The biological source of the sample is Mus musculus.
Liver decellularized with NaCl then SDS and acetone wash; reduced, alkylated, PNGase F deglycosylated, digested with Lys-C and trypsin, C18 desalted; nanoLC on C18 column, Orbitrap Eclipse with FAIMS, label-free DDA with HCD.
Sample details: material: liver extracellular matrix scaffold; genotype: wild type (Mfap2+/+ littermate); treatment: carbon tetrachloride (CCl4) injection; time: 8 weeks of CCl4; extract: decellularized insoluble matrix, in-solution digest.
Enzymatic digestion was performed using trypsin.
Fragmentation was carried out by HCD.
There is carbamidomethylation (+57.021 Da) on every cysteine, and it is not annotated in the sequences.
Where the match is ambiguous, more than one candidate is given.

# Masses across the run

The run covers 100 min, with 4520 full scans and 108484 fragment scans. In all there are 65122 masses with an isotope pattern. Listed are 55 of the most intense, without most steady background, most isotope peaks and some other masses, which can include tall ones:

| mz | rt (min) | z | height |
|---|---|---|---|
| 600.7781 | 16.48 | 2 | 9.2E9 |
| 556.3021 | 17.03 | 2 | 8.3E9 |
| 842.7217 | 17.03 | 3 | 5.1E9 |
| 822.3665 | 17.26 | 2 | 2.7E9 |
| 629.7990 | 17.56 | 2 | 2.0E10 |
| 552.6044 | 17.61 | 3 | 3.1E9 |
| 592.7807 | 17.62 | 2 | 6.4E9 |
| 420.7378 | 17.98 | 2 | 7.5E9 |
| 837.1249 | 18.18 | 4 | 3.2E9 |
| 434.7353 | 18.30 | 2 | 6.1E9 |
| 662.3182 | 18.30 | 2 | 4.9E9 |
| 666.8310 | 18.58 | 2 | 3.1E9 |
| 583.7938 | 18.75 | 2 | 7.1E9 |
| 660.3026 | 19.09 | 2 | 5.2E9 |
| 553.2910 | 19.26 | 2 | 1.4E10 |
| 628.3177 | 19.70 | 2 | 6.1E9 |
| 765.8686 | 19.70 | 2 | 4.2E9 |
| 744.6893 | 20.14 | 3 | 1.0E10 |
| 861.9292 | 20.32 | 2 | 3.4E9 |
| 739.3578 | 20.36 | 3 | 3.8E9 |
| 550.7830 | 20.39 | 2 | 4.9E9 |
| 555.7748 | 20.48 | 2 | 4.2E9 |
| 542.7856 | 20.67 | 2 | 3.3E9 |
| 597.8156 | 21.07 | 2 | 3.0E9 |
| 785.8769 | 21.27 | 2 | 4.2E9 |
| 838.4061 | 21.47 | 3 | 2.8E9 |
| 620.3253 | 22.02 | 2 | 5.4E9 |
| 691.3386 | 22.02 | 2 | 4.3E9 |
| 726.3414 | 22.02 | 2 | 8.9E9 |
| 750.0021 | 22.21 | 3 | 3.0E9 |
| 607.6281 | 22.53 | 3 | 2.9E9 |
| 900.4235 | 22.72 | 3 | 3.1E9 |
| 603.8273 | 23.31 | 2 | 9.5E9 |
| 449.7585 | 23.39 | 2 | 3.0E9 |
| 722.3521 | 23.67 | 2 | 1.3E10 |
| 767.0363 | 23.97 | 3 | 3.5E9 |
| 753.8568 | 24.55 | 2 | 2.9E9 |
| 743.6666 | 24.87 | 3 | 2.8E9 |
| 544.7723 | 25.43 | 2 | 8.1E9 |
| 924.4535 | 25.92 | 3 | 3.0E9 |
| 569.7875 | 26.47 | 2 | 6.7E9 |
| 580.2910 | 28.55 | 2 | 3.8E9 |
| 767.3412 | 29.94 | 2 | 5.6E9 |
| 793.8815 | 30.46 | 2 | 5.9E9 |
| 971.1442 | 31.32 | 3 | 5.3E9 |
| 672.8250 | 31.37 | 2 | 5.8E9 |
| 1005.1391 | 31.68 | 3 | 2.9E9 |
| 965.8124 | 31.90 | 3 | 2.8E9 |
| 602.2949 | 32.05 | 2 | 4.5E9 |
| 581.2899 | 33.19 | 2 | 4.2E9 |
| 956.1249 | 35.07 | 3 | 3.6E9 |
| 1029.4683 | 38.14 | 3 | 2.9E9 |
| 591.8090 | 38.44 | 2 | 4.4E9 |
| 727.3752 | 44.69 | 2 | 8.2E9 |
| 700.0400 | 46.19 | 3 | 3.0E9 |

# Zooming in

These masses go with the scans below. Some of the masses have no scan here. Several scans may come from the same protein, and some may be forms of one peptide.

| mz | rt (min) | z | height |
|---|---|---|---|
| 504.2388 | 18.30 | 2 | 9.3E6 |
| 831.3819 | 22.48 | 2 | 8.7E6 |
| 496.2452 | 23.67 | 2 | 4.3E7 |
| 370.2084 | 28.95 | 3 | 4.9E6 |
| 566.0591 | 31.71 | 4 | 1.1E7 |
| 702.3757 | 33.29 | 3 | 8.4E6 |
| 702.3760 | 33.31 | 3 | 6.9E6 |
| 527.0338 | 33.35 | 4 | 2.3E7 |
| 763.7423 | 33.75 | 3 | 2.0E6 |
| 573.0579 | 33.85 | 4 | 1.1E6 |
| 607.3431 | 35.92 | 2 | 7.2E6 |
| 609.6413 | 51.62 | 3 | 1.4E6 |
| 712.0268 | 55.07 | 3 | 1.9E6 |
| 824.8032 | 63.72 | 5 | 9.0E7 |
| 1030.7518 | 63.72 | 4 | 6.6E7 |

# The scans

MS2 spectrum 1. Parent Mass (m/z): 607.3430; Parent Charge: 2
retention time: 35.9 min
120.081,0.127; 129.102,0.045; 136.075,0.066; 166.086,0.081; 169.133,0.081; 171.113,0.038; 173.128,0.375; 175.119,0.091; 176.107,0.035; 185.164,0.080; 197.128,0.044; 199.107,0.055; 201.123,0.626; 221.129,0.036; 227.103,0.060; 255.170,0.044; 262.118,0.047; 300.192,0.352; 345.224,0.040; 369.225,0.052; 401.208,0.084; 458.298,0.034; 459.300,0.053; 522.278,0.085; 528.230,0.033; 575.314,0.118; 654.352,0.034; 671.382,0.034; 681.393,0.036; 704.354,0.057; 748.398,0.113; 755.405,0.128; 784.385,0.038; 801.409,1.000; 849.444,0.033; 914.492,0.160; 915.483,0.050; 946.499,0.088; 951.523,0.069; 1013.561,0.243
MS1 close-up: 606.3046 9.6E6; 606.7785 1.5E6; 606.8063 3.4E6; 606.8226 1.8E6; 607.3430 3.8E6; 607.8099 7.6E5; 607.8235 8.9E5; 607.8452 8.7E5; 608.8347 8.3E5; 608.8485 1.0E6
Putative peptide: TVVIPETEAVR (0.99)
From: Bifunctional coenzyme A synthase (Coasy, Q9DBL7)
Fragment ions:
120.081,0.127 <n/a>; 129.102,0.045 <n/a>; 136.075,0.066 <n/a>; 166.086,0.081 <n/a>; 169.133,0.081 <n/a>; 171.113,0.038 <internal-AV>; 173.128,0.375 <a2>; 175.119,0.091 <y1>; 176.107,0.035 <n/a>; 185.164,0.080 <n/a>; 197.128,0.044 <n/a>; 199.107,0.055 <internal-PE-CO>; 201.123,0.626 <b2>; 221.129,0.036 <n/a>; 227.103,0.060 <internal-PE>; 255.170,0.044 <n/a>; 262.118,0.047 <n/a>; 300.192,0.352 <b3>; 345.224,0.040 <y3>; 369.225,0.052 <n/a>; 401.208,0.084 <y7^2+>; 458.298,0.034 <n/a>; 459.300,0.053 <n/a>; 522.278,0.085 <n/a>; 528.230,0.033 <internal-PETEA>; 575.314,0.118 <y5>; 654.352,0.034 <n/a>; 671.382,0.034 <n/a>; 681.393,0.036 <n/a>; 704.354,0.057 <y6>; 748.398,0.113 <n/a>; 755.405,0.128 <n/a>; 784.385,0.038 <y7-NH3>; 801.409,1.000 <y7>; 849.444,0.033 <n/a>; 914.492,0.160 <y8>; 915.483,0.050 <n/a>; 946.499,0.088 <n/a>; 951.523,0.069 <n/a>; 1013.561,0.243 <y9>

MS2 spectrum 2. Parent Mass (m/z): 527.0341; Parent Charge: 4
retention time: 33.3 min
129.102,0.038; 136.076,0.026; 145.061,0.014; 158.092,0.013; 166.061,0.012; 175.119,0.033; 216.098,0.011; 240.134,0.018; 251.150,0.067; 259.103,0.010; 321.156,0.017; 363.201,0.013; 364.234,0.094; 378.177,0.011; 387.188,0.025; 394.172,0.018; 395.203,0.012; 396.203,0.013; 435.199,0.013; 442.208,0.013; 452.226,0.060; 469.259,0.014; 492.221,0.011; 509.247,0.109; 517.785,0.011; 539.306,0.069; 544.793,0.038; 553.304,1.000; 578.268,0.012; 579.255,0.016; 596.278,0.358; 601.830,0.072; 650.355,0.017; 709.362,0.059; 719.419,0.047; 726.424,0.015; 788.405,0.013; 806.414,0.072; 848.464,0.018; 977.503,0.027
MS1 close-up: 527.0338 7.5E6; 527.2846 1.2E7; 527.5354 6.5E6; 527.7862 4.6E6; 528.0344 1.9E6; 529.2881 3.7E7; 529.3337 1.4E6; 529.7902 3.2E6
Putative peptide: KEEPPSLRPAPPPISGGGYR (0.99)
From: Fibrinogen beta chain (Fgb, Q8K0E8)
Fragment ions:
129.102,0.038 <n/a>; 136.076,0.026 <imm Y>; 145.061,0.014 <internal-SG>; 158.092,0.013 <y1-NH3>; 166.061,0.012 <n/a>; 175.119,0.033 <y1>; 216.098,0.011 <n/a>; 240.134,0.018 <b2-H2O>; 251.150,0.067 <n/a>; 259.103,0.010 <internal-SGGG>; 321.156,0.017 <y2-NH3>; 363.201,0.013 <internal-PAPP>; 364.234,0.094 <n/a>; 378.177,0.011 <y3-NH3>; 387.188,0.025 <b3>; 394.172,0.018 <n/a>; 395.203,0.012 <y3>; 396.203,0.013 <n/a>; 435.199,0.013 <y4-NH3>; 442.208,0.013 <n/a>; 452.226,0.060 <y4>; 469.259,0.014 <b8^2+>; 492.221,0.011 <y5-NH3>; 509.247,0.109 <y5>; 517.785,0.011 <b9^2+>; 539.306,0.069 <n/a>; 544.793,0.038 <b10-NH3^2+>; 553.304,1.000 <b10^2+>; 578.268,0.012 <y6-H2O>; 579.255,0.016 <y6-NH3>; 596.278,0.358 <y6>; 601.830,0.072 <b11^2+>; 650.355,0.017 <b12^2+>; 709.362,0.059 <y7>; 719.419,0.047 <n/a>; 726.424,0.015 <n/a>; 788.405,0.013 <y8-H2O>; 806.414,0.072 <y8>; 848.464,0.018 <n/a>; 977.503,0.027 <n/a>

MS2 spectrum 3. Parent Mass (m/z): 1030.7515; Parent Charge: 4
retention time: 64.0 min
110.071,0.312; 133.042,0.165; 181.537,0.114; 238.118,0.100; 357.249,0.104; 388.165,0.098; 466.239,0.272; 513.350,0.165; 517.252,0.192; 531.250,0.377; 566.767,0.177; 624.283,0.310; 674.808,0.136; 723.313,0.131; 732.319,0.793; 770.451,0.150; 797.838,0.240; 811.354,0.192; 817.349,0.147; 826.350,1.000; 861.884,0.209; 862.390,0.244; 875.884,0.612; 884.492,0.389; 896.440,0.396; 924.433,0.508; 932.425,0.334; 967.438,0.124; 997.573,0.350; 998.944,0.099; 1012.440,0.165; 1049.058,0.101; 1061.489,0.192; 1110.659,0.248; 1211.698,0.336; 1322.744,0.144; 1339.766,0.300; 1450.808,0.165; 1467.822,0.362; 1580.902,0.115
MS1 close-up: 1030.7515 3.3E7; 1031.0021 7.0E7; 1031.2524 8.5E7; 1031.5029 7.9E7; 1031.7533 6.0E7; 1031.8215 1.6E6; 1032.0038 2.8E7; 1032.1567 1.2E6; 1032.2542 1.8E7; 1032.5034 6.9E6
Putative peptide: RPPDAGGCLHADTDMGVLCPTGCTLQQTLLNQERPIK (0.99)
From: Fibrinogen beta chain (Fgb, Q8K0E8)
Fragment ions:
110.071,0.312 <imm H>; 133.042,0.165 <imm C(cam)>; 181.537,0.114 <n/a>; 238.118,0.100 <n/a>; 357.249,0.104 <y3>; 388.165,0.098 <internal-GGCL>; 466.239,0.272 <b4>; 513.350,0.165 <y4>; 517.252,0.192 <n/a>; 531.250,0.377 <b10^2+>; 566.767,0.177 <b11^2+>; 624.283,0.310 <b12^2+>; 674.808,0.136 <b13^2+>; 723.313,0.131 <b14-H2O^2+>; 732.319,0.793 <b14^2+>; 770.451,0.150 <y6>; 797.838,0.240 <b15^2+>; 811.354,0.192 <b8>; 817.349,0.147 <b16-H2O^2+>; 826.350,1.000 <b16^2+>; 861.884,0.209 <n/a>; 862.390,0.244 <n/a>; 875.884,0.612 <b17^2+>; 884.492,0.389 <y7>; 896.440,0.396 <a9>; 924.433,0.508 <b9>; 932.425,0.334 <b18^2+>; 967.438,0.124 <n/a>; 997.573,0.350 <y8>; 998.944,0.099 <n/a>; 1012.440,0.165 <b19^2+>; 1049.058,0.101 <y18^2+>; 1061.489,0.192 <b10>; 1110.659,0.248 <y9>; 1211.698,0.336 <y10>; 1322.744,0.144 <y11-NH3>; 1339.766,0.300 <y11>; 1450.808,0.165 <y12-NH3>; 1467.822,0.362 <y12>; 1580.902,0.115 <y13>

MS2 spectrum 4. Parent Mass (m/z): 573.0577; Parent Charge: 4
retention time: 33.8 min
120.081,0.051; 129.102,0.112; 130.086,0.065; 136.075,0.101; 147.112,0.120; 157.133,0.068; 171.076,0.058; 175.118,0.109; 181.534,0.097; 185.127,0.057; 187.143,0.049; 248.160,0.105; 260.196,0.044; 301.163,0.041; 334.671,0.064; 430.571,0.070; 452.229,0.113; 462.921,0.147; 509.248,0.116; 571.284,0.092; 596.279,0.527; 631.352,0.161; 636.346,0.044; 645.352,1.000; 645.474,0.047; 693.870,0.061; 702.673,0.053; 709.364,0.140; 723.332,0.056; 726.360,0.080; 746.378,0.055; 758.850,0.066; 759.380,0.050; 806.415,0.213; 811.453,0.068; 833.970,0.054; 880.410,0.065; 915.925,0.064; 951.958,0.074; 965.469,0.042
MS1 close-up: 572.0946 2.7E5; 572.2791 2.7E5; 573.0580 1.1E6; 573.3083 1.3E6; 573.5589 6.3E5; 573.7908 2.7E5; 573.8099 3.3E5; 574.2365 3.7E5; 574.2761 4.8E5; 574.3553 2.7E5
Against scan 2, this peptide measures about 184.09 Da heavier. Shared peaks include that scan's y1, y4, y5, y6, y7 and y8. Shifted by that mass, divided by the ion's charge: that scan's b3 to 571.284 (b4 here), b10^2+ to 645.352 (b11^2+ here).
Putative peptide: [+27.9949]-RKEEPPSLRPAPPPISGGGYR (0.75)
From: Fibrinogen beta chain (Fgb, Q8K0E8), if the peptide is right
Fragment ions:
120.081,0.051 <n/a>; 129.102,0.112 <n/a>; 130.086,0.065 <n/a>; 136.075,0.101 <imm Y>; 147.112,0.120 <n/a>; 157.133,0.068 <n/a>; 171.076,0.058 <n/a>; 175.118,0.109 <y1>; 181.534,0.097 <n/a>; 185.127,0.057 <n/a>; 187.143,0.049 <n/a>; 248.160,0.105 <n/a>; 260.196,0.044 <n/a>; 301.163,0.041 <n/a>; 334.671,0.064 <b5^2+>; 430.571,0.070 <b11^3+>; 452.229,0.113 <y4>; 462.921,0.147 <b12^3+>; 509.248,0.116 <y5>; 571.284,0.092 <b4>; 596.279,0.527 <y6>; 631.352,0.161 <n/a>; 636.346,0.044 <b11-H2O^2+>; 645.352,1.000 <b11^2+>; 645.474,0.047 <n/a>; 693.870,0.061 <n/a>; 702.673,0.053 <n/a>; 709.364,0.140 <y7>; 723.332,0.056 <n/a>; 726.360,0.080 <n/a>; 746.378,0.055 <n/a>; 758.850,0.066 <n/a>; 759.380,0.050 <n/a>; 806.415,0.213 <y8>; 811.453,0.068 <y16^2+>; 833.970,0.054 <n/a>; 880.410,0.065 <n/a>; 915.925,0.064 <n/a>; 951.958,0.074 <n/a>; 965.469,0.042 <n/a>

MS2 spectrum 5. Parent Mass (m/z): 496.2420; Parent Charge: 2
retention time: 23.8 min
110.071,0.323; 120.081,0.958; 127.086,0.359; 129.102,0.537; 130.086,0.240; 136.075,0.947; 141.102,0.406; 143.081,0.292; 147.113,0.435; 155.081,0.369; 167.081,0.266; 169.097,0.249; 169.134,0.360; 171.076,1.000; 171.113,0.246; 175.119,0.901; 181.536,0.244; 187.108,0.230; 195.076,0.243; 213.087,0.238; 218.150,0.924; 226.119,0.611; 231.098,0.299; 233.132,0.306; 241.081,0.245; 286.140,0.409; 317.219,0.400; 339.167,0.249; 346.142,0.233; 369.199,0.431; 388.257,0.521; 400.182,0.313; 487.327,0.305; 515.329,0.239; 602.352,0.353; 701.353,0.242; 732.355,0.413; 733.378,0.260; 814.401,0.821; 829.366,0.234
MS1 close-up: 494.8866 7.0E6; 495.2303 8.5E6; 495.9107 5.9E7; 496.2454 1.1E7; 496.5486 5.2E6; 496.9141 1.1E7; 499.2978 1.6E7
Putative peptide: EEMDVAVAK (0.99)
From: Bifunctional coenzyme A synthase (Coasy, Q9DBL7)
Fragment ions:
110.071,0.323 <n/a>; 120.081,0.958 <n/a>; 127.086,0.359 <n/a>; 129.102,0.537 <y1-H2O>; 130.086,0.240 <y1-NH3>; 136.075,0.947 <n/a>; 141.102,0.406 <n/a>; 143.081,0.292 <n/a>; 147.113,0.435 <y1>; 155.081,0.369 <n/a>; 167.081,0.266 <n/a>; 169.097,0.249 <n/a>; 169.134,0.360 <n/a>; 171.076,1.000 <n/a>; 171.113,0.246 <n/a>; 175.119,0.901 <n/a>; 181.536,0.244 <n/a>; 187.108,0.230 <n/a>; 195.076,0.243 <n/a>; 213.087,0.238 <n/a>; 218.150,0.924 <y2>; 226.119,0.611 <n/a>; 231.098,0.299 <a2>; 233.132,0.306 <n/a>; 241.081,0.245 <b2-H2O>; 286.140,0.409 <internal-DVA>; 317.219,0.400 <y3>; 339.167,0.249 <n/a>; 346.142,0.233 <internal-MDV>; 369.199,0.431 <n/a>; 388.257,0.521 <y4>; 400.182,0.313 <n/a>; 487.327,0.305 <y5>; 515.329,0.239 <n/a>; 602.352,0.353 <y6>; 701.353,0.242 <n/a>; 732.355,0.413 <n/a>; 733.378,0.260 <n/a>; 814.401,0.821 <n/a>; 829.366,0.234 <n/a>

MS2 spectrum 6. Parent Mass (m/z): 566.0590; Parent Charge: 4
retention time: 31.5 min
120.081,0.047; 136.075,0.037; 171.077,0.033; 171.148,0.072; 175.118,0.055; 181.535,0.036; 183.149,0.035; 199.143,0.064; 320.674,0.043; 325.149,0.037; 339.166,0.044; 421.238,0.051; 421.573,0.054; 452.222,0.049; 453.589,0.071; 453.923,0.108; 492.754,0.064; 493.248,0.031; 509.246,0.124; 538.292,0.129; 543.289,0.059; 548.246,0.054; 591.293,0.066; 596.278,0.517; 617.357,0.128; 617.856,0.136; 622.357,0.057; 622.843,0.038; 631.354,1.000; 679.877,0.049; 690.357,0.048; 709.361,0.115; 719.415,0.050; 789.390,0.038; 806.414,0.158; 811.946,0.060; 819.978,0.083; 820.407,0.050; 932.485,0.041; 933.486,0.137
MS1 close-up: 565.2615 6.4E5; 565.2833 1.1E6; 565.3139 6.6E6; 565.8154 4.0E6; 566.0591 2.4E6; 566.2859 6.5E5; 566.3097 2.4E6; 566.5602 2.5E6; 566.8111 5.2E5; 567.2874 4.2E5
Compared with scan 2, the neutral mass is about 156.10 Da heavier. The peaks in common include scan 2's y1, y4, y5, y6, y7 and y8. Moved by the same mass, divided by the ion's charge: scan 2's b3 to 543.289 (b4 here), b10^2+ to 631.354 (b11^2+ here), b11^2+ to 679.877 (b12^2+ here).
Putative peptide: RKEEPPSLRPAPPPISGGGYR (0.99)
From: Fibrinogen beta chain (Fgb, Q8K0E8)
Fragment ions:
120.081,0.047 <n/a>; 136.075,0.037 <imm Y>; 171.077,0.033 <n/a>; 171.148,0.072 <n/a>; 175.118,0.055 <y1>; 181.535,0.036 <n/a>; 183.149,0.035 <n/a>; 199.143,0.064 <n/a>; 320.674,0.043 <b5^2+>; 325.149,0.037 <n/a>; 339.166,0.044 <n/a>; 421.238,0.051 <b11^3+>; 421.573,0.054 <b11^3+ iso1>; 452.222,0.049 <y4>; 453.589,0.071 <b12^3+>; 453.923,0.108 <b12^3+ iso1>; 492.754,0.064 <n/a>; 493.248,0.031 <n/a>; 509.246,0.124 <y5>; 538.292,0.129 <n/a>; 543.289,0.059 <b4>; 548.246,0.054 <n/a>; 591.293,0.066 <n/a>; 596.278,0.517 <y6>; 617.357,0.128 <n/a>; 617.856,0.136 <n/a>; 622.357,0.057 <n/a>; 622.843,0.038 <b11-NH3^2+>; 631.354,1.000 <b11^2+>; 679.877,0.049 <b12^2+>; 690.357,0.048 <n/a>; 709.361,0.115 <y7>; 719.415,0.050 <n/a>; 789.390,0.038 <y8-NH3>; 806.414,0.158 <y8>; 811.946,0.060 <n/a>; 819.978,0.083 <n/a>; 820.407,0.050 <n/a>; 932.485,0.041 <n/a>; 933.486,0.137 <n/a>

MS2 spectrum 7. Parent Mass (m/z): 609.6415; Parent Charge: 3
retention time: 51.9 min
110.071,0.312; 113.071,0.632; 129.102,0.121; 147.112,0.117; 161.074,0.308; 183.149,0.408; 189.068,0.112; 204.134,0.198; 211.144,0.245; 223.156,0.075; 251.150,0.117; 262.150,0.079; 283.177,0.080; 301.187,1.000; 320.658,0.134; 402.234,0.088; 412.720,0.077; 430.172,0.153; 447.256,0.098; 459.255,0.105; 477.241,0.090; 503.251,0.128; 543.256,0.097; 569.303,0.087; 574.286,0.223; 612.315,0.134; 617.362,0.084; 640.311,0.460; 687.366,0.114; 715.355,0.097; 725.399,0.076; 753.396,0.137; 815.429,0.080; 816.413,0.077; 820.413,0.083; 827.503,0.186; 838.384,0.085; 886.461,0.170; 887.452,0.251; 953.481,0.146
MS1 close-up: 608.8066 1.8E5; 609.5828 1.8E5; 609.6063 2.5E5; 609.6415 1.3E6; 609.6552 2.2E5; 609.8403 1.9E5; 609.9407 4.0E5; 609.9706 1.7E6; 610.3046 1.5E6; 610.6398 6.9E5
Putative peptide: unassigned

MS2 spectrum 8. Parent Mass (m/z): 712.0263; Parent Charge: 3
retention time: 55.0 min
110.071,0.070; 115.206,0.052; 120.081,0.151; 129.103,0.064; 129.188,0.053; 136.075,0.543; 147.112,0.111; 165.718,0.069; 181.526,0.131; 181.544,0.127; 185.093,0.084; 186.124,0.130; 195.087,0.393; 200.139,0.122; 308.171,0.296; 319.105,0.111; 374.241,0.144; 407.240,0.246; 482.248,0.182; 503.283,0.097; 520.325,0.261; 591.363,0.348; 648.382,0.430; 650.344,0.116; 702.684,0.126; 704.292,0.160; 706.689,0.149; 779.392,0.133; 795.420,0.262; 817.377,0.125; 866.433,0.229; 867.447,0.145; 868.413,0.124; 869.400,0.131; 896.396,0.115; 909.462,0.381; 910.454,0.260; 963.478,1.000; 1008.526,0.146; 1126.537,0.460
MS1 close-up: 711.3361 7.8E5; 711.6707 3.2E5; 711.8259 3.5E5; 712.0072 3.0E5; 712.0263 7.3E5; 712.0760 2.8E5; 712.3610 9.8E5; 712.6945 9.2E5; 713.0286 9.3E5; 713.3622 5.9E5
Putative peptide: GHIVLAGM[+15.9949]NVYPSEFENIK (0.99)
From: Protein disulfide-isomerase A5 (Pdia5, Q921X9)
Fragment ions:
110.071,0.070 <imm H>; 115.206,0.052 <n/a>; 120.081,0.151 <imm F>; 129.103,0.064 <y1-H2O>; 129.188,0.053 <n/a>; 136.075,0.543 <imm Y>; 147.112,0.111 <y1>; 165.718,0.069 <n/a>; 181.526,0.131 <n/a>; 181.544,0.127 <n/a>; 185.093,0.084 <internal-PS>; 186.124,0.130 <n/a>; 195.087,0.393 <b2>; 200.139,0.122 <n/a>; 308.171,0.296 <b3>; 319.105,0.111 <internal-GM[+15.9949]N>; 374.241,0.144 <y3>; 407.240,0.246 <b4>; 482.248,0.182 <y8^2+>; 503.283,0.097 <y4>; 520.325,0.261 <b5>; 591.363,0.348 <b6>; 648.382,0.430 <b7>; 650.344,0.116 <y5>; 702.684,0.126 <n/a>; 704.292,0.160 <internal-PSEFEN>; 706.689,0.149 <n/a>; 779.392,0.133 <y6>; 795.420,0.262 <b8>; 817.377,0.125 <n/a>; 866.433,0.229 <y7>; 867.447,0.145 <n/a>; 868.413,0.124 <n/a>; 869.400,0.131 <n/a>; 896.396,0.115 <n/a>; 909.462,0.381 <b9>; 910.454,0.260 <n/a>; 963.478,1.000 <y8>; 1008.526,0.146 <b10>; 1126.537,0.460 <y9>

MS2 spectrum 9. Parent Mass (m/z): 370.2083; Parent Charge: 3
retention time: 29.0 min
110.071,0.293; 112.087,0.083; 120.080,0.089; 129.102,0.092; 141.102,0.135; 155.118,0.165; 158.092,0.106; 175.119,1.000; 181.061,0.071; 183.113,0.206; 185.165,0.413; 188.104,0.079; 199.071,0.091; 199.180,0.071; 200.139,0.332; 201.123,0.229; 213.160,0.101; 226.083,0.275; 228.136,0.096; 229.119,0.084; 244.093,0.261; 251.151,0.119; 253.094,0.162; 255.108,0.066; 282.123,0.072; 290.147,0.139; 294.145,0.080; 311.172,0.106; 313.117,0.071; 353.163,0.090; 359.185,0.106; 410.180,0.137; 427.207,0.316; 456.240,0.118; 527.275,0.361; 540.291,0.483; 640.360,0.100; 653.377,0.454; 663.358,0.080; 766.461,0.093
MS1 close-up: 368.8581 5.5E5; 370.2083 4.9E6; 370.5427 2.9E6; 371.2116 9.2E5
Putative peptide: VENILLHDR (0.99)
From: AP2-associated protein kinase 1 (Aak1, Q3UHJ0)
Fragment ions:
110.071,0.293 <imm H>; 112.087,0.083 <imm R-NH3>; 120.080,0.089 <n/a>; 129.102,0.092 <n/a>; 141.102,0.135 <n/a>; 155.118,0.165 <n/a>; 158.092,0.106 <y1-NH3>; 175.119,1.000 <y1>; 181.061,0.071 <n/a>; 183.113,0.206 <n/a>; 185.165,0.413 <n/a>; 188.104,0.079 <n/a>; 199.071,0.091 <n/a>; 199.180,0.071 <n/a>; 200.139,0.332 <internal-NI-CO>; 201.123,0.229 <a2>; 213.160,0.101 <n/a>; 226.083,0.275 <internal-EN-H2O>; 228.136,0.096 <internal-NI>; 229.119,0.084 <b2>; 244.093,0.261 <internal-EN>; 251.151,0.119 <internal-LH>; 253.094,0.162 <internal-HD>; 255.108,0.066 <n/a>; 282.123,0.072 <n/a>; 290.147,0.139 <y2>; 294.145,0.080 <n/a>; 311.172,0.106 <n/a>; 313.117,0.071 <n/a>; 353.163,0.090 <n/a>; 359.185,0.106 <n/a>; 410.180,0.137 <y3-NH3>; 427.207,0.316 <y3>; 456.240,0.118 <n/a>; 527.275,0.361 <n/a>; 540.291,0.483 <y4>; 640.360,0.100 <n/a>; 653.377,0.454 <y5>; 663.358,0.080 <n/a>; 766.461,0.093 <y6>

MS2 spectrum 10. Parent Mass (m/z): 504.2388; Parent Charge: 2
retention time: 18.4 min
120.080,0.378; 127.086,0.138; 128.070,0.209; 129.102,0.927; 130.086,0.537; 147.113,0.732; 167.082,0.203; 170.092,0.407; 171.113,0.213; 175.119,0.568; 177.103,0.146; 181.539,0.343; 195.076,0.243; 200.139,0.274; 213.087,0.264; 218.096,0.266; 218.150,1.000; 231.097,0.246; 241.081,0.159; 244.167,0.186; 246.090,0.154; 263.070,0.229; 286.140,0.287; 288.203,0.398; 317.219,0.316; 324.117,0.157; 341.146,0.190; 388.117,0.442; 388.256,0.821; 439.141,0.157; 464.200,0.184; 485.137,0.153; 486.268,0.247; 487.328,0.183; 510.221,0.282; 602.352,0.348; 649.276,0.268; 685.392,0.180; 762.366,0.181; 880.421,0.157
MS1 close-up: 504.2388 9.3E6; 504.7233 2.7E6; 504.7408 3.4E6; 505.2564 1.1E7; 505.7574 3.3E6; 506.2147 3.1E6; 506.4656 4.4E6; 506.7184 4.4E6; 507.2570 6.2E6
Relative to scan 5, this peptide measures about 15.99 Da heavier. Shared peaks include that scan's y1, y2, y3, y4, y5 and y6.
Putative peptide: EEM[+15.9949]DVAVAK (0.99)
From: Bifunctional coenzyme A synthase (Coasy, Q9DBL7)
Fragment ions:
120.080,0.378 <n/a>; 127.086,0.138 <n/a>; 128.070,0.209 <n/a>; 129.102,0.927 <y1-H2O>; 130.086,0.537 <y1-NH3>; 147.113,0.732 <y1>; 167.082,0.203 <n/a>; 170.092,0.407 <n/a>; 171.113,0.213 <n/a>; 175.119,0.568 <n/a>; 177.103,0.146 <n/a>; 181.539,0.343 <n/a>; 195.076,0.243 <n/a>; 200.139,0.274 <y2-H2O>; 213.087,0.264 <n/a>; 218.096,0.266 <n/a>; 218.150,1.000 <y2>; 231.097,0.246 <a2>; 241.081,0.159 <b2-H2O>; 244.167,0.186 <y5^2+>; 246.090,0.154 <n/a>; 263.070,0.229 <n/a>; 286.140,0.287 <internal-DVA>; 288.203,0.398 <n/a>; 317.219,0.316 <y3>; 324.117,0.157 <n/a>; 341.146,0.190 <n/a>; 388.117,0.442 <b3-H2O>; 388.256,0.821 <y4>; 439.141,0.157 <n/a>; 464.200,0.184 <n/a>; 485.137,0.153 <n/a>; 486.268,0.247 <n/a>; 487.328,0.183 <y5>; 510.221,0.282 <n/a>; 602.352,0.348 <y6>; 649.276,0.268 <n/a>; 685.392,0.180 <y7-CH4SO>; 762.366,0.181 <n/a>; 880.421,0.157 <n/a>

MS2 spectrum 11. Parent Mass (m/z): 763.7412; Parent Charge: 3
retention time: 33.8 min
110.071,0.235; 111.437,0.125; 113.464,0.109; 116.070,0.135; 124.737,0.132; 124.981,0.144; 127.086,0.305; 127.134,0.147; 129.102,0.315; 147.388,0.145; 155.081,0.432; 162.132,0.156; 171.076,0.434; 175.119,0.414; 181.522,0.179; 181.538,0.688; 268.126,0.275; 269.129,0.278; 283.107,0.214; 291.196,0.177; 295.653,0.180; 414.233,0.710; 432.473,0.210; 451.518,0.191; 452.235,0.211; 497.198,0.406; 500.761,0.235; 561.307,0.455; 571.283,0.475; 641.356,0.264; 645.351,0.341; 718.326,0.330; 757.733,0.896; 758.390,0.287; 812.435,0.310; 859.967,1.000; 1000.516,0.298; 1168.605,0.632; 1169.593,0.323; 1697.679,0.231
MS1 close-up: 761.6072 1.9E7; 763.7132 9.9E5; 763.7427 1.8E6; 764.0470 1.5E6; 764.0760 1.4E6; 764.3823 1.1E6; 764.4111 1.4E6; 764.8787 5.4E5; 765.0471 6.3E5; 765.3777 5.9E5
Putative peptide: [+27.9949]-RKEEPPSLRPAPPPISGGGYR (0.30)
From: Fibrinogen beta chain (Fgb, Q8K0E8), if the peptide is right
Fragment ions:
110.071,0.235 <n/a>; 111.437,0.125 <n/a>; 113.464,0.109 <n/a>; 116.070,0.135 <n/a>; 124.737,0.132 <n/a>; 124.981,0.144 <n/a>; 127.086,0.305 <n/a>; 127.134,0.147 <n/a>; 129.102,0.315 <n/a>; 147.388,0.145 <n/a>; 155.081,0.432 <n/a>; 162.132,0.156 <n/a>; 171.076,0.434 <n/a>; 175.119,0.414 <y1>; 181.522,0.179 <n/a>; 181.538,0.688 <n/a>; 268.126,0.275 <n/a>; 269.129,0.278 <n/a>; 283.107,0.214 <n/a>; 291.196,0.177 <n/a>; 295.653,0.180 <n/a>; 414.233,0.710 <n/a>; 432.473,0.210 <n/a>; 451.518,0.191 <n/a>; 452.235,0.211 <y9^2+>; 497.198,0.406 <n/a>; 500.761,0.235 <y10^2+>; 561.307,0.455 <b9^2+>; 571.283,0.475 <b4>; 641.356,0.264 <n/a>; 645.351,0.341 <b11^2+>; 718.326,0.330 <n/a>; 757.733,0.896 <precursor-H2O^3+>; 758.390,0.287 <n/a>; 812.435,0.310 <n/a>; 859.967,1.000 <y17^2+>; 1000.516,0.298 <y10>; 1168.605,0.632 <y12>; 1169.593,0.323 <n/a>; 1697.679,0.231 <n/a>

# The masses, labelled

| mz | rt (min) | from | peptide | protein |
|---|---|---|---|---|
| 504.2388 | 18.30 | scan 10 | EEM[+15.9949]DVAVAK | Coasy |
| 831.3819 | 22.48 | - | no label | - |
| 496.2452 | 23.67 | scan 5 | EEMDVAVAK | Coasy |
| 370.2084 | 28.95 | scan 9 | VENILLHDR | Aak1 |
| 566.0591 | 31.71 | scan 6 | RKEEPPSLRPAPPPISGGGYR | Fgb |
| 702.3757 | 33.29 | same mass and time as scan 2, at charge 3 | KEEPPSLRPAPPPISGGGYR | Fgb |
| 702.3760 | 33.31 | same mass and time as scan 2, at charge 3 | KEEPPSLRPAPPPISGGGYR | Fgb |
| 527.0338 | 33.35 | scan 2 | KEEPPSLRPAPPPISGGGYR | Fgb |
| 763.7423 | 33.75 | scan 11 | [+27.9949]-RKEEPPSLRPAPPPISGGGYR (only a guess) | Fgb, if the peptide is right |
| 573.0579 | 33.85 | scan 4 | [+27.9949]-RKEEPPSLRPAPPPISGGGYR (uncertain) | Fgb, if the peptide is right |
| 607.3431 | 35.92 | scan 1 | TVVIPETEAVR | Coasy |
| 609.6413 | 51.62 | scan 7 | no label | - |
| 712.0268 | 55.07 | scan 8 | GHIVLAGM[+15.9949]NVYPSEFENIK | Pdia5 |
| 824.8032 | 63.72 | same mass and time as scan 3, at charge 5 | RPPDAGGCLHADTDMGVLCPTGCTLQQTLLNQERPIK | Fgb |
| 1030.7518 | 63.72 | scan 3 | RPPDAGGCLHADTDMGVLCPTGCTLQQTLLNQERPIK | Fgb |

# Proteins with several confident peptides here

- Scans 1, 5 and 10: 2 peptides of Bifunctional coenzyme A synthase (Coasy, Q9DBL7). These scans cover residues 453-461 and 487-497 of its 563 residues.
- Scans 2, 3 and 6: 3 peptides of Fibrinogen beta chain (Fgb, Q8K0E8). These scans cover residues 42-62 and 78-114 of its 481 residues. Scans 4 and 11 may belong here too.